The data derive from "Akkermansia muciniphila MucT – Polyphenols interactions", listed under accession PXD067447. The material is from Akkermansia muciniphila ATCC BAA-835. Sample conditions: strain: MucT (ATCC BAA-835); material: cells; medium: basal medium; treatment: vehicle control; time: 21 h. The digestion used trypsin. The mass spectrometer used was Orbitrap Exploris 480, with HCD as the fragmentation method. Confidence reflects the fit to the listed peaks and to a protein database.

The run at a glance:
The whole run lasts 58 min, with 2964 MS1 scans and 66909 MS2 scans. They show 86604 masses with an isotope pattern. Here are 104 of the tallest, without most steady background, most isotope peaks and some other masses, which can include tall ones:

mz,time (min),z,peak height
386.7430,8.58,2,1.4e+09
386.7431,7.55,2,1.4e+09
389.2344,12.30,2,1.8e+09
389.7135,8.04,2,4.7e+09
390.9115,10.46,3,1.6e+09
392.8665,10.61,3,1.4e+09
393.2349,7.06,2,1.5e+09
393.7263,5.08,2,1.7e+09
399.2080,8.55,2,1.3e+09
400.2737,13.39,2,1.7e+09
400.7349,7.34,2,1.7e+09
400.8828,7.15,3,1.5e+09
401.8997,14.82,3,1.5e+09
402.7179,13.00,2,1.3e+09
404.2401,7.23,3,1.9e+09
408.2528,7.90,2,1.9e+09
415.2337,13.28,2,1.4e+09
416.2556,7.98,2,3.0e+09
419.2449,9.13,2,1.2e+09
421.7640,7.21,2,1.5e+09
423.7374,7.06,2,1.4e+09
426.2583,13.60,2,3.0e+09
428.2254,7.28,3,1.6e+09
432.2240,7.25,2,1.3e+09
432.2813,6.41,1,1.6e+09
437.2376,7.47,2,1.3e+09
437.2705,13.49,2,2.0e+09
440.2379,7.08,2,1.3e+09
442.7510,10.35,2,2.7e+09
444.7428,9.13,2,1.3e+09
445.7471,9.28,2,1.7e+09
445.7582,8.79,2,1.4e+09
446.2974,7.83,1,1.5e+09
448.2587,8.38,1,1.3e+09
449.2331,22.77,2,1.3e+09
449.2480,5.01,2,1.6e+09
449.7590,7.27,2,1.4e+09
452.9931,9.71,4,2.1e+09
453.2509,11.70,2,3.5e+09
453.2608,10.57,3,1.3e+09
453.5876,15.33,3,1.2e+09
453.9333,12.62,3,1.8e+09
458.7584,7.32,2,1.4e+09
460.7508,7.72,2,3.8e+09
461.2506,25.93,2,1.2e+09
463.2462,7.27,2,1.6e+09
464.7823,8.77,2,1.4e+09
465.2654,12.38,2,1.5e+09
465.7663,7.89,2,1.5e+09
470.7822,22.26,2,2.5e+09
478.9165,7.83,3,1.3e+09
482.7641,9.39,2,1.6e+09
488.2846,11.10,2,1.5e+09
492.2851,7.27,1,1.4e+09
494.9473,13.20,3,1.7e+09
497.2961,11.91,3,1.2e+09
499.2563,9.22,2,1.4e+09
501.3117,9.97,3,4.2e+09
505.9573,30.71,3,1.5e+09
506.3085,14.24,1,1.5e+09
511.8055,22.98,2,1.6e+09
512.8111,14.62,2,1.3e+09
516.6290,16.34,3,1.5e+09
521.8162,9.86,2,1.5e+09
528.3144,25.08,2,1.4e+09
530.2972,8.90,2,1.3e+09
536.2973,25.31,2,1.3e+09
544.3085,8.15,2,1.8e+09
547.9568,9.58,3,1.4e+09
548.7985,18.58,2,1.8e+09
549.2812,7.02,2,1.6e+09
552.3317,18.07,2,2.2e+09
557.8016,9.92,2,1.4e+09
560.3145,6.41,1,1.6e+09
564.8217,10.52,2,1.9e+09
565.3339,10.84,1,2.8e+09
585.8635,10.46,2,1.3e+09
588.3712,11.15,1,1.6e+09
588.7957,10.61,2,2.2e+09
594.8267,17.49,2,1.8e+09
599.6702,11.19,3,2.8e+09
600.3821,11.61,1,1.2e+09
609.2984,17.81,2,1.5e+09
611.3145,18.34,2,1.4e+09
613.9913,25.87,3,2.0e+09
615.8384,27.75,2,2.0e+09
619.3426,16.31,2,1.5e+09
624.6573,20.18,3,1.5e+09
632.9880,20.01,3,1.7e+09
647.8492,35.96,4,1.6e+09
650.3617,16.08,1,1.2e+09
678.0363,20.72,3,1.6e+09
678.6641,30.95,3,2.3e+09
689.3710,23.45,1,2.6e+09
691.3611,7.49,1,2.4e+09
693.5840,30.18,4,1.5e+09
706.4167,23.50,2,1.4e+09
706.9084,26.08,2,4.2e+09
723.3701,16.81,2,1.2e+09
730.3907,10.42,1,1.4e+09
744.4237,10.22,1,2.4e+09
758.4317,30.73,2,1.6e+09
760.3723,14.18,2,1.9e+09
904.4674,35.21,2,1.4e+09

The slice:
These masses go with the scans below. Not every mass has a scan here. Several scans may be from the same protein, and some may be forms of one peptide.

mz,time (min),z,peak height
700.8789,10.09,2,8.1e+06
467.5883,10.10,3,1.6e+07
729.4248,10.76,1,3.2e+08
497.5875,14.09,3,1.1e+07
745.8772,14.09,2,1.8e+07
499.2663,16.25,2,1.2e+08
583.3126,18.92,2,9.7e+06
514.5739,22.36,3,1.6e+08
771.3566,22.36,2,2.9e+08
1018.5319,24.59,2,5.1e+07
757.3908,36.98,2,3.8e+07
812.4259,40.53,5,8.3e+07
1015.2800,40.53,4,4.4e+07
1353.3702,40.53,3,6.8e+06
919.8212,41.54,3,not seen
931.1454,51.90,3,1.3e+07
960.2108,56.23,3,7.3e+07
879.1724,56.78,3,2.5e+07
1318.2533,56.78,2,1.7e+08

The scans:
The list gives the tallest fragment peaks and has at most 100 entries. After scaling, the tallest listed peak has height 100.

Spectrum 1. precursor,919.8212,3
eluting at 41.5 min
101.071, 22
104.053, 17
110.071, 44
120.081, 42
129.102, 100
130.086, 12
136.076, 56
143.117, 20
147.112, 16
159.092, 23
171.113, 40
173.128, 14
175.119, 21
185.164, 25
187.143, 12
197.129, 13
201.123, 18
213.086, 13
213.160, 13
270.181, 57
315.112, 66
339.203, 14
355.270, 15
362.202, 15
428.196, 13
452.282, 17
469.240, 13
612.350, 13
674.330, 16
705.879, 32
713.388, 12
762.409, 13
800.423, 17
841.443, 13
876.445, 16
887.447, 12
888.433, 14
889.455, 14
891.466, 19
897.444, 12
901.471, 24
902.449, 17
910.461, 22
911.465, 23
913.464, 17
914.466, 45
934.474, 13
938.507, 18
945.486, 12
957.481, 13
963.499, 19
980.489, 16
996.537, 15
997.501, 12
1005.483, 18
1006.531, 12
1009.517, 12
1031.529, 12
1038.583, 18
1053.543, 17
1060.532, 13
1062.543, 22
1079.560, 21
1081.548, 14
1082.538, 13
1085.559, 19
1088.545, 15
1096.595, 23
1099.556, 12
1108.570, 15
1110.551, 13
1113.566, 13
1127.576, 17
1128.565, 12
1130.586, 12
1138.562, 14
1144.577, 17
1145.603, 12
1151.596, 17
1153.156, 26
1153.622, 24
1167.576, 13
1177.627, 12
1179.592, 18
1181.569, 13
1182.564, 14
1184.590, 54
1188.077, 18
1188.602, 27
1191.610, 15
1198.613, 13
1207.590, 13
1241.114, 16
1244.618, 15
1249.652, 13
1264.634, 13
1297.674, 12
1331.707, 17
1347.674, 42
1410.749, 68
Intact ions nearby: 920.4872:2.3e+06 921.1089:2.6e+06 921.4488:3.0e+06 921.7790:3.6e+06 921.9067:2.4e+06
Identified fragments:
* 110.071 = immonium H
* 129.102 = y1-H2O
* 130.086 = y1-NH3
* 136.076 = immonium Y
* 143.117 = a2
* 147.112 = y1
* 171.113 = b2
* 270.181 = b3
* 362.202 = y4
* 452.282 = b5-H2O
* 612.350 = y6
* 674.330 = y13 2+
* 713.388 = y7
* 800.423 = y8
* 888.433 = y17 2+
* 897.444 = y9-NH3
* 914.466 = y9
* 980.489 = y19 2+
* 1110.551 = y11-NH3
* 1127.576 = y11
* 1144.577 = y22 2+
* 1167.576 = y12-NH3
* 1179.592 = y23-NH3 2+
* 1184.590 = y12
* 1188.077 = y23 2+
* 1198.613 = b23 2+
* 1244.618 = y24 2+
* 1297.674 = b26-NH3 2+
* 1347.674 = y13
Peptide: LGVISINTAIEADIYGNVNSTHIGGTK
Posterior probability: 50%
Not ruled out: LGVISINTAIEADLYGNVNSTHIGGTK [50%]
Source protein: Succinate CoA transferase (Amuc_0206, B2UMA1)

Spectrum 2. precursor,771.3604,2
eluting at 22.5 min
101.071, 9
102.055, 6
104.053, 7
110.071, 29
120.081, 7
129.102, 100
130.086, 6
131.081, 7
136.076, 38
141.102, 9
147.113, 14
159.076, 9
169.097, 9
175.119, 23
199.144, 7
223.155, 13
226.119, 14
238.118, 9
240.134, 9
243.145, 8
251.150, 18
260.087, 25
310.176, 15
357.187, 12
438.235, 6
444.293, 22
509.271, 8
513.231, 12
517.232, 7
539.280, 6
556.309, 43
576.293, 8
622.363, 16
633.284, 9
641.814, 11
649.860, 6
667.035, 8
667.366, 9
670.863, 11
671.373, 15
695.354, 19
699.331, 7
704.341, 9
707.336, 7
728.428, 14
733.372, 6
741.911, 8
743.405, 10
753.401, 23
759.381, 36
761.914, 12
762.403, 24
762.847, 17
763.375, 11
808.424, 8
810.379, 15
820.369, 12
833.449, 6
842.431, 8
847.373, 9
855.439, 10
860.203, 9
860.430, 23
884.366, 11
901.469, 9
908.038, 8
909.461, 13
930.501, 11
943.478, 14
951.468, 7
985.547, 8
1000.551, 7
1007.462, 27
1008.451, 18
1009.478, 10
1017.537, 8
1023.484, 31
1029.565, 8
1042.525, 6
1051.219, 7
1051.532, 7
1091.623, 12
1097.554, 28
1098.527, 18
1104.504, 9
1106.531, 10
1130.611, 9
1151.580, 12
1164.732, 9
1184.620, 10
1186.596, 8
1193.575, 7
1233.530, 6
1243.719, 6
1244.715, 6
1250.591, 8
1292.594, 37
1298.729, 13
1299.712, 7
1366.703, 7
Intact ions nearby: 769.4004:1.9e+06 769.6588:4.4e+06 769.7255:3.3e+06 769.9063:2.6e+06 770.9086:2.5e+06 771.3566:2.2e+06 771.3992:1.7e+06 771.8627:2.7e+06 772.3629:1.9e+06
Identified fragments:
* 101.071 = immonium Q
* 104.053 = immonium M
* 129.102 = y1-H2O
* 130.086 = y1-NH3
* 136.076 = immonium Y
* 147.113 = y1
* 260.087 = b3
* 310.176 = y2
* 438.235 = y3
* 509.271 = y4
* 517.232 = b9 2+
* 576.293 = y9 2+
* 641.814 = y10 2+
* 695.354 = y5
* 699.331 = y11 2+
* 762.847 = parent-NH3 2+
* 810.379 = y6
* 847.373 = b8
* 909.461 = y7
* 1023.484 = y8
* 1151.580 = y9
Peptide: SGDMKNVDWAQYK
Posterior probability: 99%
Source protein: Succinate CoA transferase (Amuc_0206, B2UMA1)

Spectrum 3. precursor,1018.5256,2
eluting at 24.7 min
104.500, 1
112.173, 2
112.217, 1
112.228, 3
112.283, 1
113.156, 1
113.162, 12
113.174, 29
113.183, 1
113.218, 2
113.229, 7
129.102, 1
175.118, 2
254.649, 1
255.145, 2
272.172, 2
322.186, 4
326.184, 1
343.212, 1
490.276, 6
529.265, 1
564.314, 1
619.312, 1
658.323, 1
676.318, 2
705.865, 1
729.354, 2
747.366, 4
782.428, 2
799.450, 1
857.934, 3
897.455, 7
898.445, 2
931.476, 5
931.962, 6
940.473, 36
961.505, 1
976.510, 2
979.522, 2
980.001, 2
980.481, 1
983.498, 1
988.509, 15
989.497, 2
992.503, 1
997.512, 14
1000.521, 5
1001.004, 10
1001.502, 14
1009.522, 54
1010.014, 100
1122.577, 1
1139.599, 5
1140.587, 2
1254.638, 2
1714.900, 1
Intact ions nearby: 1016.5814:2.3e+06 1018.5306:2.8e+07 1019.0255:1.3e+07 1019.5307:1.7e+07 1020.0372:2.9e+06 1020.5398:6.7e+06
Identified fragments:
* 175.118 = y1
* 322.186 = y2
* 564.314 = y4
* 705.865 = y10 2+
* 782.428 = b7
* 857.934 = b14 2+
* 897.455 = b8
* 931.476 = b15 2+
* 961.505 = y15 2+
* 1009.522 = parent-H2O 2+
* 1010.014 = parent-NH3 2+
* 1122.577 = y8-NH3
* 1139.599 = y8
* 1254.638 = y9
Peptide: NGLNINRDQQYRIEFR
Posterior probability: 90%
Source protein: Uncharacterized protein (Amuc_0964, B2UQR1)

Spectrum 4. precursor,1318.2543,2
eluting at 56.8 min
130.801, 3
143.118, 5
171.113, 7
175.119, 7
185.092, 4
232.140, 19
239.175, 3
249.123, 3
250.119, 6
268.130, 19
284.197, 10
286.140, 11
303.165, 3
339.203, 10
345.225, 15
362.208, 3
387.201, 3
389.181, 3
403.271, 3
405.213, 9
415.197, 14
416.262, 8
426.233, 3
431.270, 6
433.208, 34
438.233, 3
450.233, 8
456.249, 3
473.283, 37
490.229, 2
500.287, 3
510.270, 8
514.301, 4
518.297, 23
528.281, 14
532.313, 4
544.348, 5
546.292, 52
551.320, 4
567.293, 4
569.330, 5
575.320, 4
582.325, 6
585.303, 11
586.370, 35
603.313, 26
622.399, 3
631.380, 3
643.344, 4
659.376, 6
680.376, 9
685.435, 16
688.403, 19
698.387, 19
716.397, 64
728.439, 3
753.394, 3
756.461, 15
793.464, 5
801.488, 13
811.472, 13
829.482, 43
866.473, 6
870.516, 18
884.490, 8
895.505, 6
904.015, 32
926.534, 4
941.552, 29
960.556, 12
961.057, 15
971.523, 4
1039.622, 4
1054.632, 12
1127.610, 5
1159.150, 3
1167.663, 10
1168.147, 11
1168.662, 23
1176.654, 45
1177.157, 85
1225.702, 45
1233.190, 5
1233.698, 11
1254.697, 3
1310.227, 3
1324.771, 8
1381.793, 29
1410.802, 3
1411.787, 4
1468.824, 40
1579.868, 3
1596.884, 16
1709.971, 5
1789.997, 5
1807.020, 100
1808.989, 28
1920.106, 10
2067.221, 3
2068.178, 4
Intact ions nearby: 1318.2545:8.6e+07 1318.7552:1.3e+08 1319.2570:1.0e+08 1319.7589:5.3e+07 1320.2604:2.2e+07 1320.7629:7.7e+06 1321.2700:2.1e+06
Identified fragments:
* 143.118 = a2
* 171.113 = b2
* 175.119 = y1
* 185.092 = PS internal
* 232.140 = y2
* 249.123 = TF internal
* 268.130 = PST-H2O internal
* 284.197 = b3
* 286.140 = PST internal
* 339.203 = PLQ internal
* 345.225 = y3
* 362.208 = TFL internal
* 416.262 = y4
* 426.233 = PLQS internal
* 433.208 = PSTF internal
* 473.283 = y5
* 546.292 = PSTFL internal
* 551.320 = b6-H2O
* 569.330 = b6
* 582.325 = PLQSGV internal
* 586.370 = y6
* 643.344 = PSTFLP internal
* 685.435 = y7
* 688.403 = a7
* 698.387 = b7-H2O
* 716.397 = b7
* 801.488 = a8
* 811.472 = b8-H2O
* 829.482 = b8
* 870.516 = y9
* 895.505 = y19-NH3 2+
* 904.015 = y19 2+
* 926.534 = b9
* 941.552 = y10
* 960.556 = y20 2+
* 961.057 = y20 2+ isotope
* 1039.622 = b10
* 1054.632 = y11
* 1168.147 = y24-NH3 2+
* 1176.654 = y24 2+
* 1177.157 = y24 2+ isotope
* 1225.702 = y13
* 1233.190 = y25 2+
* 1233.698 = y25 2+ isotope
* 1324.771 = y14
* 1381.793 = y15
* 1410.802 = b14
* 1468.824 = y16
* 1579.868 = y17-NH3
* 1596.884 = y17
* 1709.971 = y18
* 1789.997 = y19-NH3
* 1807.020 = y19
* 1920.106 = y20
Peptide: GIIPSTFLPLQSGVGNIANAVLGALGR
Posterior probability: 99%
Source protein: Succinate CoA transferase (Amuc_0206, B2UMA1)

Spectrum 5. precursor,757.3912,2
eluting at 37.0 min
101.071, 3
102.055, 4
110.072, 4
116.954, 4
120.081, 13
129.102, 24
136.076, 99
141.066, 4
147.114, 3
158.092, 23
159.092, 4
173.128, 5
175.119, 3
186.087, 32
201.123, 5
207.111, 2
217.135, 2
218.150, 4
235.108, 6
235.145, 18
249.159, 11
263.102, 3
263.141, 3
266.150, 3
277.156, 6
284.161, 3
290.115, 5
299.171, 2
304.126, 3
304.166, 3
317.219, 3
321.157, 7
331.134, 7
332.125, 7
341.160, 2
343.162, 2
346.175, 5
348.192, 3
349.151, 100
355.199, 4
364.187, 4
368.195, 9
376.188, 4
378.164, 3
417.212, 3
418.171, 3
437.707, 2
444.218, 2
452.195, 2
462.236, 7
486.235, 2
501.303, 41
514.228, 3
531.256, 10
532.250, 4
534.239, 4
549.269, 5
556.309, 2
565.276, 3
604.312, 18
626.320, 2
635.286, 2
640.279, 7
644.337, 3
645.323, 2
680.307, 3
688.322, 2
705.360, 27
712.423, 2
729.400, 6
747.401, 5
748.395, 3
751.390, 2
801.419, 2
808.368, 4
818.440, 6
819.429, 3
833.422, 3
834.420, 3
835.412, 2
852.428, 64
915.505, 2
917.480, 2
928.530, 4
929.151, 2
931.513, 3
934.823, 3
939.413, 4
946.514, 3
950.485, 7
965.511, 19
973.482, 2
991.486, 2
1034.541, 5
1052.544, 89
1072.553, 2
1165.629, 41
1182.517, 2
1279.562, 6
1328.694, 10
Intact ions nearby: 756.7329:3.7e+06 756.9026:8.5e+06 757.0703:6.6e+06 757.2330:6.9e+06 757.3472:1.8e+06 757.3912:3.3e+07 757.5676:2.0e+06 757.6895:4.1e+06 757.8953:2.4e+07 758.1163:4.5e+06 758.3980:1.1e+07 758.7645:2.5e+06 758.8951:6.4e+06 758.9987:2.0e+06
Identified fragments:
* 120.081 = immonium F
* 129.102 = y1-H2O
* 136.076 = immonium Y
* 147.114 = y1
* 158.092 = a2
* 186.087 = b2
* 201.123 = y2-NH3
* 207.111 = AY-CO internal
* 218.150 = y2
* 235.108 = AY internal
* 249.159 = YI-CO internal
* 266.150 = PSV-H2O internal
* 277.156 = YI internal
* 284.161 = PSV internal
* 317.219 = y3
* 321.157 = a3
* 332.125 = b3-NH3
* 346.175 = YIS-H2O internal
* 348.192 = AYI internal
* 349.151 = b3
* 355.199 = PSVA internal
* 364.187 = YIS internal
* 462.236 = b4
* 501.303 = y5
* 531.256 = b5-H2O
* 549.269 = b5
* 604.312 = y6
* 644.337 = b6-H2O
* 645.323 = b6-NH3
* 705.360 = y7
* 834.420 = y8-H2O
* 852.428 = y8
* 965.511 = y9
* 1034.541 = y10-H2O
* 1052.544 = y10
* 1165.629 = y11
* 1328.694 = y12
Peptide: NAYISIFTCPSVAK
Posterior probability: 99%
Source protein: Succinate CoA transferase (Amuc_0206, B2UMA1)

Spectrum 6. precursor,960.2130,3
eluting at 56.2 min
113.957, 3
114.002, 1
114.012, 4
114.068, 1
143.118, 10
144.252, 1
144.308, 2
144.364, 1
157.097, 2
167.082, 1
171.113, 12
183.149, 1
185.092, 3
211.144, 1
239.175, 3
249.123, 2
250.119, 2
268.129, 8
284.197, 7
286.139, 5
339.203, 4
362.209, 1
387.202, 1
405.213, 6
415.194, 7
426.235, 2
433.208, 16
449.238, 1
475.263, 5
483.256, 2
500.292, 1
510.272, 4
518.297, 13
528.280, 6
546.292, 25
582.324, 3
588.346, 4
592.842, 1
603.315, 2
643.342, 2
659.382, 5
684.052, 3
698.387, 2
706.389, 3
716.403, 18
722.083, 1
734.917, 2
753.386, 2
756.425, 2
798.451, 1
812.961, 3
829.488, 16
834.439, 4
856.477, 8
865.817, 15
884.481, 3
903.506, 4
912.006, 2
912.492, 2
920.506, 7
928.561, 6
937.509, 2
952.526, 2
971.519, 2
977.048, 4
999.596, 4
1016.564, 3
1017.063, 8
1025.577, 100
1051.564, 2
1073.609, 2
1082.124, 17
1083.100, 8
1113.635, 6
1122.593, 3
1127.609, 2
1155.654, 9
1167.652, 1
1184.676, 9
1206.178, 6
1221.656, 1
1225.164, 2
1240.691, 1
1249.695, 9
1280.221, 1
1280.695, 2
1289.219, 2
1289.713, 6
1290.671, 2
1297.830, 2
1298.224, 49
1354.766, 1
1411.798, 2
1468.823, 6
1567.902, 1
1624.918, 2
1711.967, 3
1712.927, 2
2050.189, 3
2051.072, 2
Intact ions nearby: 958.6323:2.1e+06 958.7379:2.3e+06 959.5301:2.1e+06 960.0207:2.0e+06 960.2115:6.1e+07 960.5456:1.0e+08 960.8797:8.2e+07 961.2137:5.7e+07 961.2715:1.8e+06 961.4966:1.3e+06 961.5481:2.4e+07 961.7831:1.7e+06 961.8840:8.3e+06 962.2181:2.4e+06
Compared with scan 4, this peptide measures about 243.12 Da heavier. Shared peaks include scan 4's b2, b3, b7 and b8. Moved by the same mass: that scan's y2 to 475.263 (y4 here), y3 to 588.346 (y5 here), y4 to 659.382 (y6 here), y7 to 928.561 (y9 here), y9 to 1113.635 (y11 here).
Identified fragments:
* 143.118 = a2
* 157.097 = GV internal
* 167.082 = PS-H2O internal
* 171.113 = b2
* 183.149 = IP-CO internal
* 185.092 = PS internal
* 211.144 = IP internal
* 249.123 = TF internal
* 268.129 = PST-H2O internal
* 284.197 = b3
* 286.139 = PST internal
* 339.203 = PLQ internal
* 362.209 = TFL internal
* 426.235 = PLQS internal
* 433.208 = PSTF internal
* 449.238 = STFL internal
* 475.263 = y4
* 483.256 = PLQSG internal
* 546.292 = PSTFL internal
* 582.324 = PLQSGV internal
* 588.346 = y5
* 592.842 = y12 2+
* 643.342 = PSTFLP internal
* 659.382 = y6
* 698.387 = b7-H2O
* 716.403 = b7
* 734.917 = y15 2+
* 812.961 = y17 2+
* 829.488 = b8
* 856.477 = y18 2+
* 865.817 = y26 3+
* 903.506 = y27 3+
* 912.006 = y19-NH3 2+
* 920.506 = y19 2+
* 928.561 = y9
* 977.048 = y20 2+
* 999.596 = y10
* 1016.564 = y21-H2O 2+
* 1017.063 = y21-NH3 2+
* 1025.577 = y21 2+
* 1073.609 = y22-NH3 2+
* 1082.124 = y22 2+
* 1113.635 = y11
* 1155.654 = y23 2+
* 1167.652 = y12-NH3
* 1184.676 = y12
* 1206.178 = y24 2+
* 1240.691 = y25-H2O 2+
* 1249.695 = y25 2+
* 1289.219 = y26-H2O 2+
* 1289.713 = y26-NH3 2+
* 1298.224 = y26 2+
* 1354.766 = y27 2+
* 1411.798 = y14
* 1468.823 = y15
* 1567.902 = y16
* 1624.918 = y17
* 1711.967 = y18
Peptide: GIIPSTFLPLQSGVGNIANAVLGALGRDK
Posterior probability: 99%
Source protein: Succinate CoA transferase (Amuc_0206, B2UMA1)

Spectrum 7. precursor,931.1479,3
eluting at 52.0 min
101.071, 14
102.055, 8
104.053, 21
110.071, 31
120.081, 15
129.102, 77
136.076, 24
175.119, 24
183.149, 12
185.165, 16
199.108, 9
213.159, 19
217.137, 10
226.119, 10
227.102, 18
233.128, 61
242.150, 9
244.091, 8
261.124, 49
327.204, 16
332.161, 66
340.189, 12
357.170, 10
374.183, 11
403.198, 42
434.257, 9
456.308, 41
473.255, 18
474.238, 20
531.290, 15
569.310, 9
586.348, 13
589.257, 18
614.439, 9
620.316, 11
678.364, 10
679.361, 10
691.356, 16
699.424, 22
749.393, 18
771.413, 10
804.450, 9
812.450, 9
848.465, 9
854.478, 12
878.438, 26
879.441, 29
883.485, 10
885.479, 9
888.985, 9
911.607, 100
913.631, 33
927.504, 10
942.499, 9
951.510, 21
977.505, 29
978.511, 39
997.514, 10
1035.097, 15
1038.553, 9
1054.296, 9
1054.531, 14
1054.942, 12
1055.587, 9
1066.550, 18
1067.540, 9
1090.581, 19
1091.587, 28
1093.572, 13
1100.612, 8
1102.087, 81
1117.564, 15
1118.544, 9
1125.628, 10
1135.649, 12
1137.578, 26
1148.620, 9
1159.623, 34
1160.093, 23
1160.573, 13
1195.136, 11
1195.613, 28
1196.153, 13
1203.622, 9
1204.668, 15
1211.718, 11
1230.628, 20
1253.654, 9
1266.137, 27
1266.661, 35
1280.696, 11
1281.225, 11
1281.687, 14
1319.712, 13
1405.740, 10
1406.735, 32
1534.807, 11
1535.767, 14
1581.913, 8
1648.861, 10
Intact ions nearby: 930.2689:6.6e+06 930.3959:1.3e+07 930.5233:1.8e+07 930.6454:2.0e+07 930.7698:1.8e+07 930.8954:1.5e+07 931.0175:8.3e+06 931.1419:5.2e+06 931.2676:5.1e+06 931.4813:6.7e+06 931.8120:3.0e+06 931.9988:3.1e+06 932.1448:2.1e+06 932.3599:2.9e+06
Identified fragments:
* 101.071 = immonium Q
* 104.053 = immonium M
* 120.081 = immonium F
* 175.119 = y1
* 233.128 = a2
* 261.124 = b2
* 332.161 = b3
* 403.198 = b4
* 434.257 = y3
* 474.238 = b5
* 589.257 = b6
* 620.316 = y5
* 691.356 = y6
* 804.450 = y7
* 888.985 = y16 2+
* 951.510 = y8
* 1066.550 = y9
* 1093.572 = y20-NH3 2+
* 1102.087 = y20 2+
* 1137.578 = y10
* 1195.136 = y22 2+
* 1230.628 = y23 2+
* 1266.137 = y24 2+
* 1535.767 = y14
* 1648.861 = y15
Peptide: [Delta:H(2)C(2)]-SFAAADPLTDKIGQNVADFLAADMKR
Posterior probability: 90%
Source protein: Succinate CoA transferase (Amuc_0206, B2UMA1)

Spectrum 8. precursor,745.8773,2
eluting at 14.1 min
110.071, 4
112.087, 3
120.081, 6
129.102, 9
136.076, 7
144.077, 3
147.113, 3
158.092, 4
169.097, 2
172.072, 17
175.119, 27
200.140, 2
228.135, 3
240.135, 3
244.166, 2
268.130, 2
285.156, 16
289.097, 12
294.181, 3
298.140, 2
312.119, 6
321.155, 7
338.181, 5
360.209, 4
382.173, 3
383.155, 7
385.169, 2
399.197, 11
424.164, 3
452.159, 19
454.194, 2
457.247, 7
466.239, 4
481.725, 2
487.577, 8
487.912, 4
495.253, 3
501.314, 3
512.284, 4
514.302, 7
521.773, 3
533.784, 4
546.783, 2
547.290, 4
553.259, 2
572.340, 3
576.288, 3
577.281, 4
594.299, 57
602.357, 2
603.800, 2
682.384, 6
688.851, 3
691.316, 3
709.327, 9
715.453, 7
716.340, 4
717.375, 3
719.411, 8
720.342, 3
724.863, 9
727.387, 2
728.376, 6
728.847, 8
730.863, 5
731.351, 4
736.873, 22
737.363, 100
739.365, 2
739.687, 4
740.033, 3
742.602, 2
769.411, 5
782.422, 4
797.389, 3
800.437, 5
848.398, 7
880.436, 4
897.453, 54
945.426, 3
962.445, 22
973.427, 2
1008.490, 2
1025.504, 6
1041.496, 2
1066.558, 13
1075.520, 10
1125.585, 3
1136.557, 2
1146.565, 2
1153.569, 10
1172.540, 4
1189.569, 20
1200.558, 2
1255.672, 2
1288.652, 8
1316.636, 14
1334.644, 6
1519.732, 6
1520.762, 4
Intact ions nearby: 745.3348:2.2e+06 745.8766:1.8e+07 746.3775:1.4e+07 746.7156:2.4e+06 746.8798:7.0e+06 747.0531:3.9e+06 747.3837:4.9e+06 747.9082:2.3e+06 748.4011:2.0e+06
Relative to scan 3, this peptide measures about 545.30 Da lighter. Shared peaks include that scan's b7, b8 and y1. Moved by the same mass, divided by the ion's charge: that scan's y8 to 594.299 (y4 here), y9 to 709.327 (y5 here), y15 2+ to 688.851 (y11 2+ here).
Identified fragments:
* 112.087 = immonium R-NH3
* 136.076 = immonium Y
* 144.077 = a2
* 158.092 = y1-NH3
* 172.072 = b2
* 175.119 = y1
* 200.140 = LN-CO internal
* 228.135 = LN internal
* 268.130 = b3-NH3
* 285.156 = b3
* 321.155 = y2-NH3
* 338.181 = y2
* 382.173 = b4-NH3
* 399.197 = b4
* 466.239 = y3
* 481.725 = y7-NH3 2+
* 495.253 = b5-NH3
* 512.284 = b5
* 546.783 = y8 2+
* 576.288 = y4-H2O
* 577.281 = b10 2+
* 594.299 = y4
* 603.800 = y9 2+
* 688.851 = y11 2+
* 691.316 = y5-H2O
* 709.327 = y5
* 736.873 = parent-H2O 2+
* 737.363 = parent-NH3 2+
* 782.422 = b7
* 848.398 = y6-NH3
* 880.436 = b8-NH3
* 897.453 = b8
* 962.445 = y7-NH3
* 1008.490 = b9-NH3
* 1025.504 = b9
* 1075.520 = y8-NH3
* 1136.557 = b10-NH3
* 1153.569 = b10
* 1189.569 = y9-NH3
* 1316.636 = b11
Peptide: NGLNINRDQQYR
Posterior probability: 99%
Source protein: Uncharacterized protein (Amuc_0964, B2UQR1)

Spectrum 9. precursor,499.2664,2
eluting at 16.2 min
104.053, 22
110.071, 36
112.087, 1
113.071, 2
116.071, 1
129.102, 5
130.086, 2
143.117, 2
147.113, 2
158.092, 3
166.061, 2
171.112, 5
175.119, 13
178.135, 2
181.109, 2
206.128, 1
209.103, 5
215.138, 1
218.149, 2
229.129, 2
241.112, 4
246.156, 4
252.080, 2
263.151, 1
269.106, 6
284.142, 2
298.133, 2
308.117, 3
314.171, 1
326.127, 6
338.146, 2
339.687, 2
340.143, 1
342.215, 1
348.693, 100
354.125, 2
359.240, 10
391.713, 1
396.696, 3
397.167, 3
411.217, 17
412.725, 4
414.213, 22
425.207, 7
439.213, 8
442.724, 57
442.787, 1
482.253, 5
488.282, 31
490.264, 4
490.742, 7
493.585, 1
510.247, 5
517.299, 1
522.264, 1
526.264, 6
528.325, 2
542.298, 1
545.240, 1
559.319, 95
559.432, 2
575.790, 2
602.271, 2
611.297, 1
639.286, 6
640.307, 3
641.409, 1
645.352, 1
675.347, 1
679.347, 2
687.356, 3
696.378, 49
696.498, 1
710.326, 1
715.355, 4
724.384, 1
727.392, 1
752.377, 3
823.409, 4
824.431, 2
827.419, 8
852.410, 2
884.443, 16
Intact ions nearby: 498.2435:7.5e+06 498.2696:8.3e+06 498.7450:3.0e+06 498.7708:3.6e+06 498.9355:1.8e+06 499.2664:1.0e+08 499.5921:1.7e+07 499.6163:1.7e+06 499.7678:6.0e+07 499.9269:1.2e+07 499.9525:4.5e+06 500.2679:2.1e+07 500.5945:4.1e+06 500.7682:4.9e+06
Identified fragments:
* 104.053 = immonium M
* 110.071 = immonium H
* 112.087 = immonium R-NH3
* 143.117 = a2
* 158.092 = y1-NH3
* 171.112 = b2
* 175.119 = y1
* 181.109 = HA-CO internal
* 209.103 = HA internal
* 229.129 = y2-NH3
* 241.112 = MH-CO internal
* 246.156 = y2
* 269.106 = MH internal
* 284.142 = b3-H2O
* 314.171 = AEL internal
* 326.127 = GMH internal
* 338.146 = HAE internal
* 339.687 = y6-H2O 2+
* 340.143 = MHA internal
* 342.215 = y3-NH3
* 348.693 = y6 2+
* 359.240 = y3
* 397.167 = GMHA internal
* 411.217 = a4
* 414.213 = y7 2+
* 439.213 = b4
* 442.724 = y8 2+
* 482.253 = a5
* 488.282 = y4
* 490.264 = parent-H2O 2+
* 510.247 = b5
* 542.298 = y5-NH3
* 559.319 = y5
* 611.297 = a6
* 639.286 = b6
* 679.347 = y6-NH3
* 696.378 = y6
* 724.384 = a7
* 752.377 = b7
* 823.409 = b8
* 827.419 = y7
* 884.443 = y8
Peptide: LGMHAELAR
Posterior probability: 99%
Source protein: Succinate CoA transferase (Amuc_0206, B2UMA1)

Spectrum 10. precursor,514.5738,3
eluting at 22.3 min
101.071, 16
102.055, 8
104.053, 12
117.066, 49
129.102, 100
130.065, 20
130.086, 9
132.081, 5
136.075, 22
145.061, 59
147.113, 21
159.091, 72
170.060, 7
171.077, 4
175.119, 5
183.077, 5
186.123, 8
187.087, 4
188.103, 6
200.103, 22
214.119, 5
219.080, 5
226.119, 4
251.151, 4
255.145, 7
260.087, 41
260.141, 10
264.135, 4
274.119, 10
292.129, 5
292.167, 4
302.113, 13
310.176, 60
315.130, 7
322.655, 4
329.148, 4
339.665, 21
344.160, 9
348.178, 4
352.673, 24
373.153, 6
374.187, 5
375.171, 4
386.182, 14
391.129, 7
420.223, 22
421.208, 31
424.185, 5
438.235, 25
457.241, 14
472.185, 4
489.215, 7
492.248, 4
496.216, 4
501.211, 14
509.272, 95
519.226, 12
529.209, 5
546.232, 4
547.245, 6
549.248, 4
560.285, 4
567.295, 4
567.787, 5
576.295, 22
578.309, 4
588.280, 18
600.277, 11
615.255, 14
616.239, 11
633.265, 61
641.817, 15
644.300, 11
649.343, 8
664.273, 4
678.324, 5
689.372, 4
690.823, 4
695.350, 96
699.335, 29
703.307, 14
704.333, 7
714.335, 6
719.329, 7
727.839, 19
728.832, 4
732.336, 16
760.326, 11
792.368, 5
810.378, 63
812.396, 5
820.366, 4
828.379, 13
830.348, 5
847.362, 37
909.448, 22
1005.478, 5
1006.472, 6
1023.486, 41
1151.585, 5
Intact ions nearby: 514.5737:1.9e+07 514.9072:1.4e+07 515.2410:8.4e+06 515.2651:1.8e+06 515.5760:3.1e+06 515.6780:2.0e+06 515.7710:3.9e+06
The same neutral mass as scan 2, in a different charge state and at about the same time. The peaks in common include that scan's y5, y6, y7, y8, y9, y9 2+, y10 2+ and y11 2+.
Identified fragments:
* 101.071 = immonium Q
* 104.053 = immonium M
* 117.066 = a2
* 129.102 = y1-H2O
* 130.086 = y1-NH3
* 136.075 = immonium Y
* 145.061 = b2
* 147.113 = y1
* 159.091 = immonium W
* 186.123 = NV-CO internal
* 200.103 = AQ internal
* 214.119 = NV internal
* 260.087 = b3
* 260.141 = MK internal
* 264.135 = QY-CO internal
* 274.119 = DW-CO internal
* 292.129 = QY internal
* 292.167 = y2-H2O
* 302.113 = DW internal
* 310.176 = y2
* 329.148 = NVD internal
* 339.665 = y5-NH3 2+
* 348.178 = y5 2+
* 373.153 = DWA internal
* 374.187 = MKN internal
* 375.171 = DMK internal
* 386.182 = WAQ internal
* 391.129 = b4
* 420.223 = y3-H2O
* 421.208 = y3-NH3
* 424.185 = b8 2+
* 438.235 = y3
* 457.241 = KNVD internal
* 489.215 = DMKN internal
* 492.248 = y4-NH3
* 501.211 = b5-H2O
* 509.272 = y4
* 519.226 = b5
* 549.248 = WAQY internal
* 567.295 = y9-H2O 2+
* 567.787 = y9-NH3 2+
* 576.295 = y9 2+
* 615.255 = b6-H2O
* 616.239 = b6-NH3
* 633.265 = b6
* 641.817 = y10 2+
* 678.324 = y5-NH3
* 690.823 = y11-NH3 2+
* 695.350 = y5
* 699.335 = y11 2+
* 719.329 = y12-NH3 2+
* 727.839 = y12 2+
* 732.336 = b7
* 792.368 = y6-H2O
* 810.378 = y6
* 847.362 = b8
* 909.448 = y7
* 1005.478 = y8-H2O
* 1006.472 = y8-NH3
* 1023.486 = y8
* 1151.585 = y9
Peptide: SGDMKNVDWAQYK
Posterior probability: 99%
Source protein: Succinate CoA transferase (Amuc_0206, B2UMA1)

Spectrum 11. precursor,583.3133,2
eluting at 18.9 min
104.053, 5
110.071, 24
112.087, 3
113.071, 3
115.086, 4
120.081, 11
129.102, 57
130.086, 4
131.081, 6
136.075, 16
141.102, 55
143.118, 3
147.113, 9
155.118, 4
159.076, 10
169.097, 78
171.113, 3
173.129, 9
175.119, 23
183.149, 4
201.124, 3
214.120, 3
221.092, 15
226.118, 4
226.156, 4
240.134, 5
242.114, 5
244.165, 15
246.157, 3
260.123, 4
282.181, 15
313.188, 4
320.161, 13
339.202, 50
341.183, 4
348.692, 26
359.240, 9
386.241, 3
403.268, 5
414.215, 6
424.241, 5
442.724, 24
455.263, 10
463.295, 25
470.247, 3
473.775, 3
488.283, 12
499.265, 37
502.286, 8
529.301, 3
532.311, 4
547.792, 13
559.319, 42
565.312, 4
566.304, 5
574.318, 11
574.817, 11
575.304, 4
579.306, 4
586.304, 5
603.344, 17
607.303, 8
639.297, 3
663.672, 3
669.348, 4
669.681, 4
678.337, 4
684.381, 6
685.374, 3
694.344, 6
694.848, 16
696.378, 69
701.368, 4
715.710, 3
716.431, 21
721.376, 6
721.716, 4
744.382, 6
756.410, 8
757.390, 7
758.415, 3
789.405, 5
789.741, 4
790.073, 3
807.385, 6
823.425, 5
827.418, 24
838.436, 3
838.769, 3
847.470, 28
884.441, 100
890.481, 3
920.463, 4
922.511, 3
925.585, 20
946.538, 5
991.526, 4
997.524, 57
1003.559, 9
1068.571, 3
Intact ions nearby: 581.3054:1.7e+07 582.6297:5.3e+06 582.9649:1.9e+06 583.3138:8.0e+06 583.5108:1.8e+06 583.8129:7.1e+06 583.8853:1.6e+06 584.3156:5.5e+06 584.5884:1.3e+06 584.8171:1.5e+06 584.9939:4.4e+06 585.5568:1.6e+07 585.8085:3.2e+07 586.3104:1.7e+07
Relative to scan 9, this peptide measures about 168.09 Da heavier. Recurring here: scan 9's y4, y5, y6, y6 2+, y7, y7 2+, y8 and y8 2+. Shifted by that mass: that scan's b2 to 339.202 (b4 here), b4 to 607.303 (b6 here), b5 to 678.337 (b7 here), b6 to 807.385 (b8 here), b7 to 920.463 (b9 here).
Identified fragments:
* 104.053 = immonium M
* 110.071 = immonium H
* 112.087 = immonium R-NH3
* 141.102 = a2
* 143.118 = LG-CO internal
* 169.097 = b2
* 171.113 = LG internal
* 175.119 = y1
* 246.157 = y2
* 282.181 = b3
* 339.202 = b4
* 348.692 = y6 2+
* 359.240 = y3
* 414.215 = y7 2+
* 442.724 = y8 2+
* 470.247 = b5
* 488.283 = y4
* 499.265 = y9 2+
* 559.319 = y5
* 579.306 = a6
* 607.303 = b6
* 678.337 = b7
* 696.378 = y6
* 807.385 = b8
* 827.418 = y7
* 884.441 = y8
* 920.463 = b9
* 997.524 = y9
* 1068.571 = y10
Peptide: [Delta:H(2)C(2)]-AALGMHAELAR
Posterior probability: 70%
Source protein: Succinate CoA transferase (Amuc_0206, B2UMA1), if the peptide is right

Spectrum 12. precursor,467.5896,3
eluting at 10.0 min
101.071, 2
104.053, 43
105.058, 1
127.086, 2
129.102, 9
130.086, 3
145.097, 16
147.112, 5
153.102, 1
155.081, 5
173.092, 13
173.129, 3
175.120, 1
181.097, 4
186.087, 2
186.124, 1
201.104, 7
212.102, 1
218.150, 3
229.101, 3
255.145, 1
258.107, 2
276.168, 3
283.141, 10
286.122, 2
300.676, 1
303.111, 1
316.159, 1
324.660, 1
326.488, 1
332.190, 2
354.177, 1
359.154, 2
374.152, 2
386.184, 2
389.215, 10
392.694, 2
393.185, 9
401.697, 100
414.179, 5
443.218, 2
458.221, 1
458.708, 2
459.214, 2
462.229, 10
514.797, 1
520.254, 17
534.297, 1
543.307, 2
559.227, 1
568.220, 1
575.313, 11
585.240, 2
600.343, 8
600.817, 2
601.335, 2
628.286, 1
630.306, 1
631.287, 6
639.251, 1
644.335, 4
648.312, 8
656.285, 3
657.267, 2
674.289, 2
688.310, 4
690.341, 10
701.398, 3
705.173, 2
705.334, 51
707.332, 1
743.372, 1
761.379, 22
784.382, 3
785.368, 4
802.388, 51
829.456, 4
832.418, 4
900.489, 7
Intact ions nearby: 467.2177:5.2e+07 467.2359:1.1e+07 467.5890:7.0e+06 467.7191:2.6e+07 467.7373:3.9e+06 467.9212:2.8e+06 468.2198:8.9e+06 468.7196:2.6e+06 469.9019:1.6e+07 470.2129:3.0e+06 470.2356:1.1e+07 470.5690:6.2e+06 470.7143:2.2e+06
Identified fragments:
* 101.071 = immonium Q
* 173.129 = a2
* 175.120 = y1
* 300.676 = y5 2+
* 392.694 = b8-NH3 2+
* 514.797 = y9 2+
* 534.297 = y10-H2O 2+
* 543.307 = y10 2+
* 600.343 = y5
* 600.817 = y11 2+
* 644.335 = y12 2+
* 701.398 = y6
* 784.382 = b8-NH3
* 829.456 = y7
* 900.489 = y8
Peptide: LSDGKAQTPQSIR
Posterior probability: 90%
Source protein: Succinate CoA transferase (Amuc_0206, B2UMA1)
Likely interfering peptide: MPGQMGNAK (2+, m/z 467.22): y1 147.112, y2 218.150, b2 229.101, b3 286.122, y3 332.190, y4 389.215, b4 414.179, y5 520.254, y6 648.312, y7 705.334, y8 802.388

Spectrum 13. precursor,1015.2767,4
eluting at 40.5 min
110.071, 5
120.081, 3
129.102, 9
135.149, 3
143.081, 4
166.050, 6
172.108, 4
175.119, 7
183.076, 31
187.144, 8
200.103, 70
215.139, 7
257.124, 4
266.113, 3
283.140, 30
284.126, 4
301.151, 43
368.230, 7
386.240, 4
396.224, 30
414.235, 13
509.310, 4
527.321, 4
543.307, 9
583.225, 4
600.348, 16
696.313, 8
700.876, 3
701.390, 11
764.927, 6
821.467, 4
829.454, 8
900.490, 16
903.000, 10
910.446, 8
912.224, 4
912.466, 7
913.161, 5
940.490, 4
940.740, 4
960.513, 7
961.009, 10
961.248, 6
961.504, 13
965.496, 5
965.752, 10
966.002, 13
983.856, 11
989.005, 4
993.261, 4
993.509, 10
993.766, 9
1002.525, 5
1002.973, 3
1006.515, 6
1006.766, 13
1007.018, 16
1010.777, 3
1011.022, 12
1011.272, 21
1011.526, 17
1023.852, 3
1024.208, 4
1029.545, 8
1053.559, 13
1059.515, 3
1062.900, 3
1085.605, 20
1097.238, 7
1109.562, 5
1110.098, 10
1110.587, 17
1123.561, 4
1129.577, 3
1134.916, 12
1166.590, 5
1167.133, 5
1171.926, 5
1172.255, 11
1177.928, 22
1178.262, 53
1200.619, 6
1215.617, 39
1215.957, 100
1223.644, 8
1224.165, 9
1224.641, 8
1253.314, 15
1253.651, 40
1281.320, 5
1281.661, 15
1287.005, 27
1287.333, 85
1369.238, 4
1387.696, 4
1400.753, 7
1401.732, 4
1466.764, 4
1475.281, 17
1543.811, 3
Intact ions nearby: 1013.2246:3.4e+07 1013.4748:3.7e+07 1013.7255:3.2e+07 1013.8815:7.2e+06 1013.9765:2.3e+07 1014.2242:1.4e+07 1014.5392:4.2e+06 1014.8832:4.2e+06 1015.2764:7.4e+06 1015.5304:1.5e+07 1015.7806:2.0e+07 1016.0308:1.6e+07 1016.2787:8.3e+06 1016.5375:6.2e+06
Compared with scan 12, the neutral mass is about 2657.33 Da heavier. Shared peaks include scan 12's y1, y5, y6, y7, y8 and y10 2+.
Identified fragments:
* 110.071 = immonium H
* 172.108 = a2
* 175.119 = y1
* 183.076 = b2-NH3
* 187.144 = TI-CO internal
* 200.103 = b2
* 215.139 = TI internal
* 283.140 = b3-H2O
* 284.126 = b3-NH3
* 301.151 = b3
* 386.240 = a4
* 396.224 = b4-H2O
* 414.235 = b4
* 509.310 = b5-H2O
* 527.321 = b5
* 543.307 = y10 2+
* 600.348 = y5
* 700.876 = y13 2+
* 701.390 = y6
* 764.927 = y14 2+
* 821.467 = y15 2+
* 829.454 = y7
* 900.490 = y8
* 903.000 = y16 2+
* 913.161 = y23 3+
* 960.513 = y17 2+
* 961.009 = y17 2+ isotope
* 961.504 = y17 2+ 2nd isotope
* 965.496 = y33 4+
* 965.752 = y33 4+ isotope
* 966.002 = y33 4+ 2nd isotope
* 983.856 = y25 3+
* 1010.777 = parent-H2O 4+
* 1011.022 = parent-NH3 4+
* 1011.272 = parent-NH3 4+ isotope
* 1011.526 = parent-NH3 4+ 2nd isotope
* 1029.545 = y26 3+
* 1053.559 = y18 2+
* 1085.605 = y10
* 1110.098 = y19 2+
* 1134.916 = y29 3+
* 1177.928 = y30 3+
* 1178.262 = y30 3+ isotope
* 1200.619 = y11
* 1215.617 = y31 3+
* 1215.957 = y31 3+ isotope
* 1223.644 = y21 2+
* 1253.314 = y32 3+
* 1253.651 = y32 3+ isotope
* 1287.005 = y33 3+
* 1287.333 = y33 3+ isotope
* 1369.238 = y23 2+
* 1400.753 = y13
* 1466.764 = y25-NH3 2+
* 1475.281 = y25 2+
* 1543.811 = y26 2+
Peptide: AQTIIENCVHPDYKNILWDYLKLSDGKAQTPQSIR
Posterior probability: 99%
Source protein: Succinate CoA transferase (Amuc_0206, B2UMA1)

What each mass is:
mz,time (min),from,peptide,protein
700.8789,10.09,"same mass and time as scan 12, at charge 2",LSDGKAQTPQSIR,Succinate CoA transferase (B2UMA1)
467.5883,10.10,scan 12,LSDGKAQTPQSIR,Succinate CoA transferase (B2UMA1)
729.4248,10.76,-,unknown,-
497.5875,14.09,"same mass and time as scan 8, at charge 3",NGLNINRDQQYR,Uncharacterized protein (B2UQR1)
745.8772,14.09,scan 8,NGLNINRDQQYR,Uncharacterized protein (B2UQR1)
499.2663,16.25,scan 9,LGMHAELAR,Succinate CoA transferase (B2UMA1)
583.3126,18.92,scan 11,[Delta:H(2)C(2)]-AALGMHAELAR (uncertain),"Succinate CoA transferase (B2UMA1), if the peptide is right"
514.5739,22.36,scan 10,SGDMKNVDWAQYK,Succinate CoA transferase (B2UMA1)
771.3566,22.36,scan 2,SGDMKNVDWAQYK,Succinate CoA transferase (B2UMA1)
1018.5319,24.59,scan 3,NGLNINRDQQYRIEFR,Uncharacterized protein (B2UQR1)
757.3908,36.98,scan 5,NAYISIFTCPSVAK,Succinate CoA transferase (B2UMA1)
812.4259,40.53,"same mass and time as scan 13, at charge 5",AQTIIENCVHPDYKNILWDYLKLSDGKAQTPQSIR,Succinate CoA transferase (B2UMA1)
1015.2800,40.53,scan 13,AQTIIENCVHPDYKNILWDYLKLSDGKAQTPQSIR,Succinate CoA transferase (B2UMA1)
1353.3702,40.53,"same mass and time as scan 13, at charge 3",AQTIIENCVHPDYKNILWDYLKLSDGKAQTPQSIR,Succinate CoA transferase (B2UMA1)
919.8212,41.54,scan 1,LGVISINTAIEADIYGNVNSTHIGGTK (I or L uncertain),Succinate CoA transferase (B2UMA1)
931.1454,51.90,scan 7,[Delta:H(2)C(2)]-SFAAADPLTDKIGQNVADFLAADMKR,Succinate CoA transferase (B2UMA1)
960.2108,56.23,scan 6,GIIPSTFLPLQSGVGNIANAVLGALGRDK,Succinate CoA transferase (B2UMA1)
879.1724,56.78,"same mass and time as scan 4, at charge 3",GIIPSTFLPLQSGVGNIANAVLGALGR,Succinate CoA transferase (B2UMA1)
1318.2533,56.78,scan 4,GIIPSTFLPLQSGVGNIANAVLGALGR,Succinate CoA transferase (B2UMA1)

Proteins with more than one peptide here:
- Scans 1, 2, 4, 5, 6, 7, 9, 10, 12 and 13: 9 peptides of Succinate CoA transferase (Amuc_0206, B2UMA1). These scans cover residues 220-274, 345-371, 385-398, 440-474 and 477-498 of its 498 residues. Scan 11 may belong here too.
- Scans 3 and 8: 2 peptides of Uncharacterized protein (Amuc_0964, B2UQR1). These scans cover residues 108-123 of its 143 residues.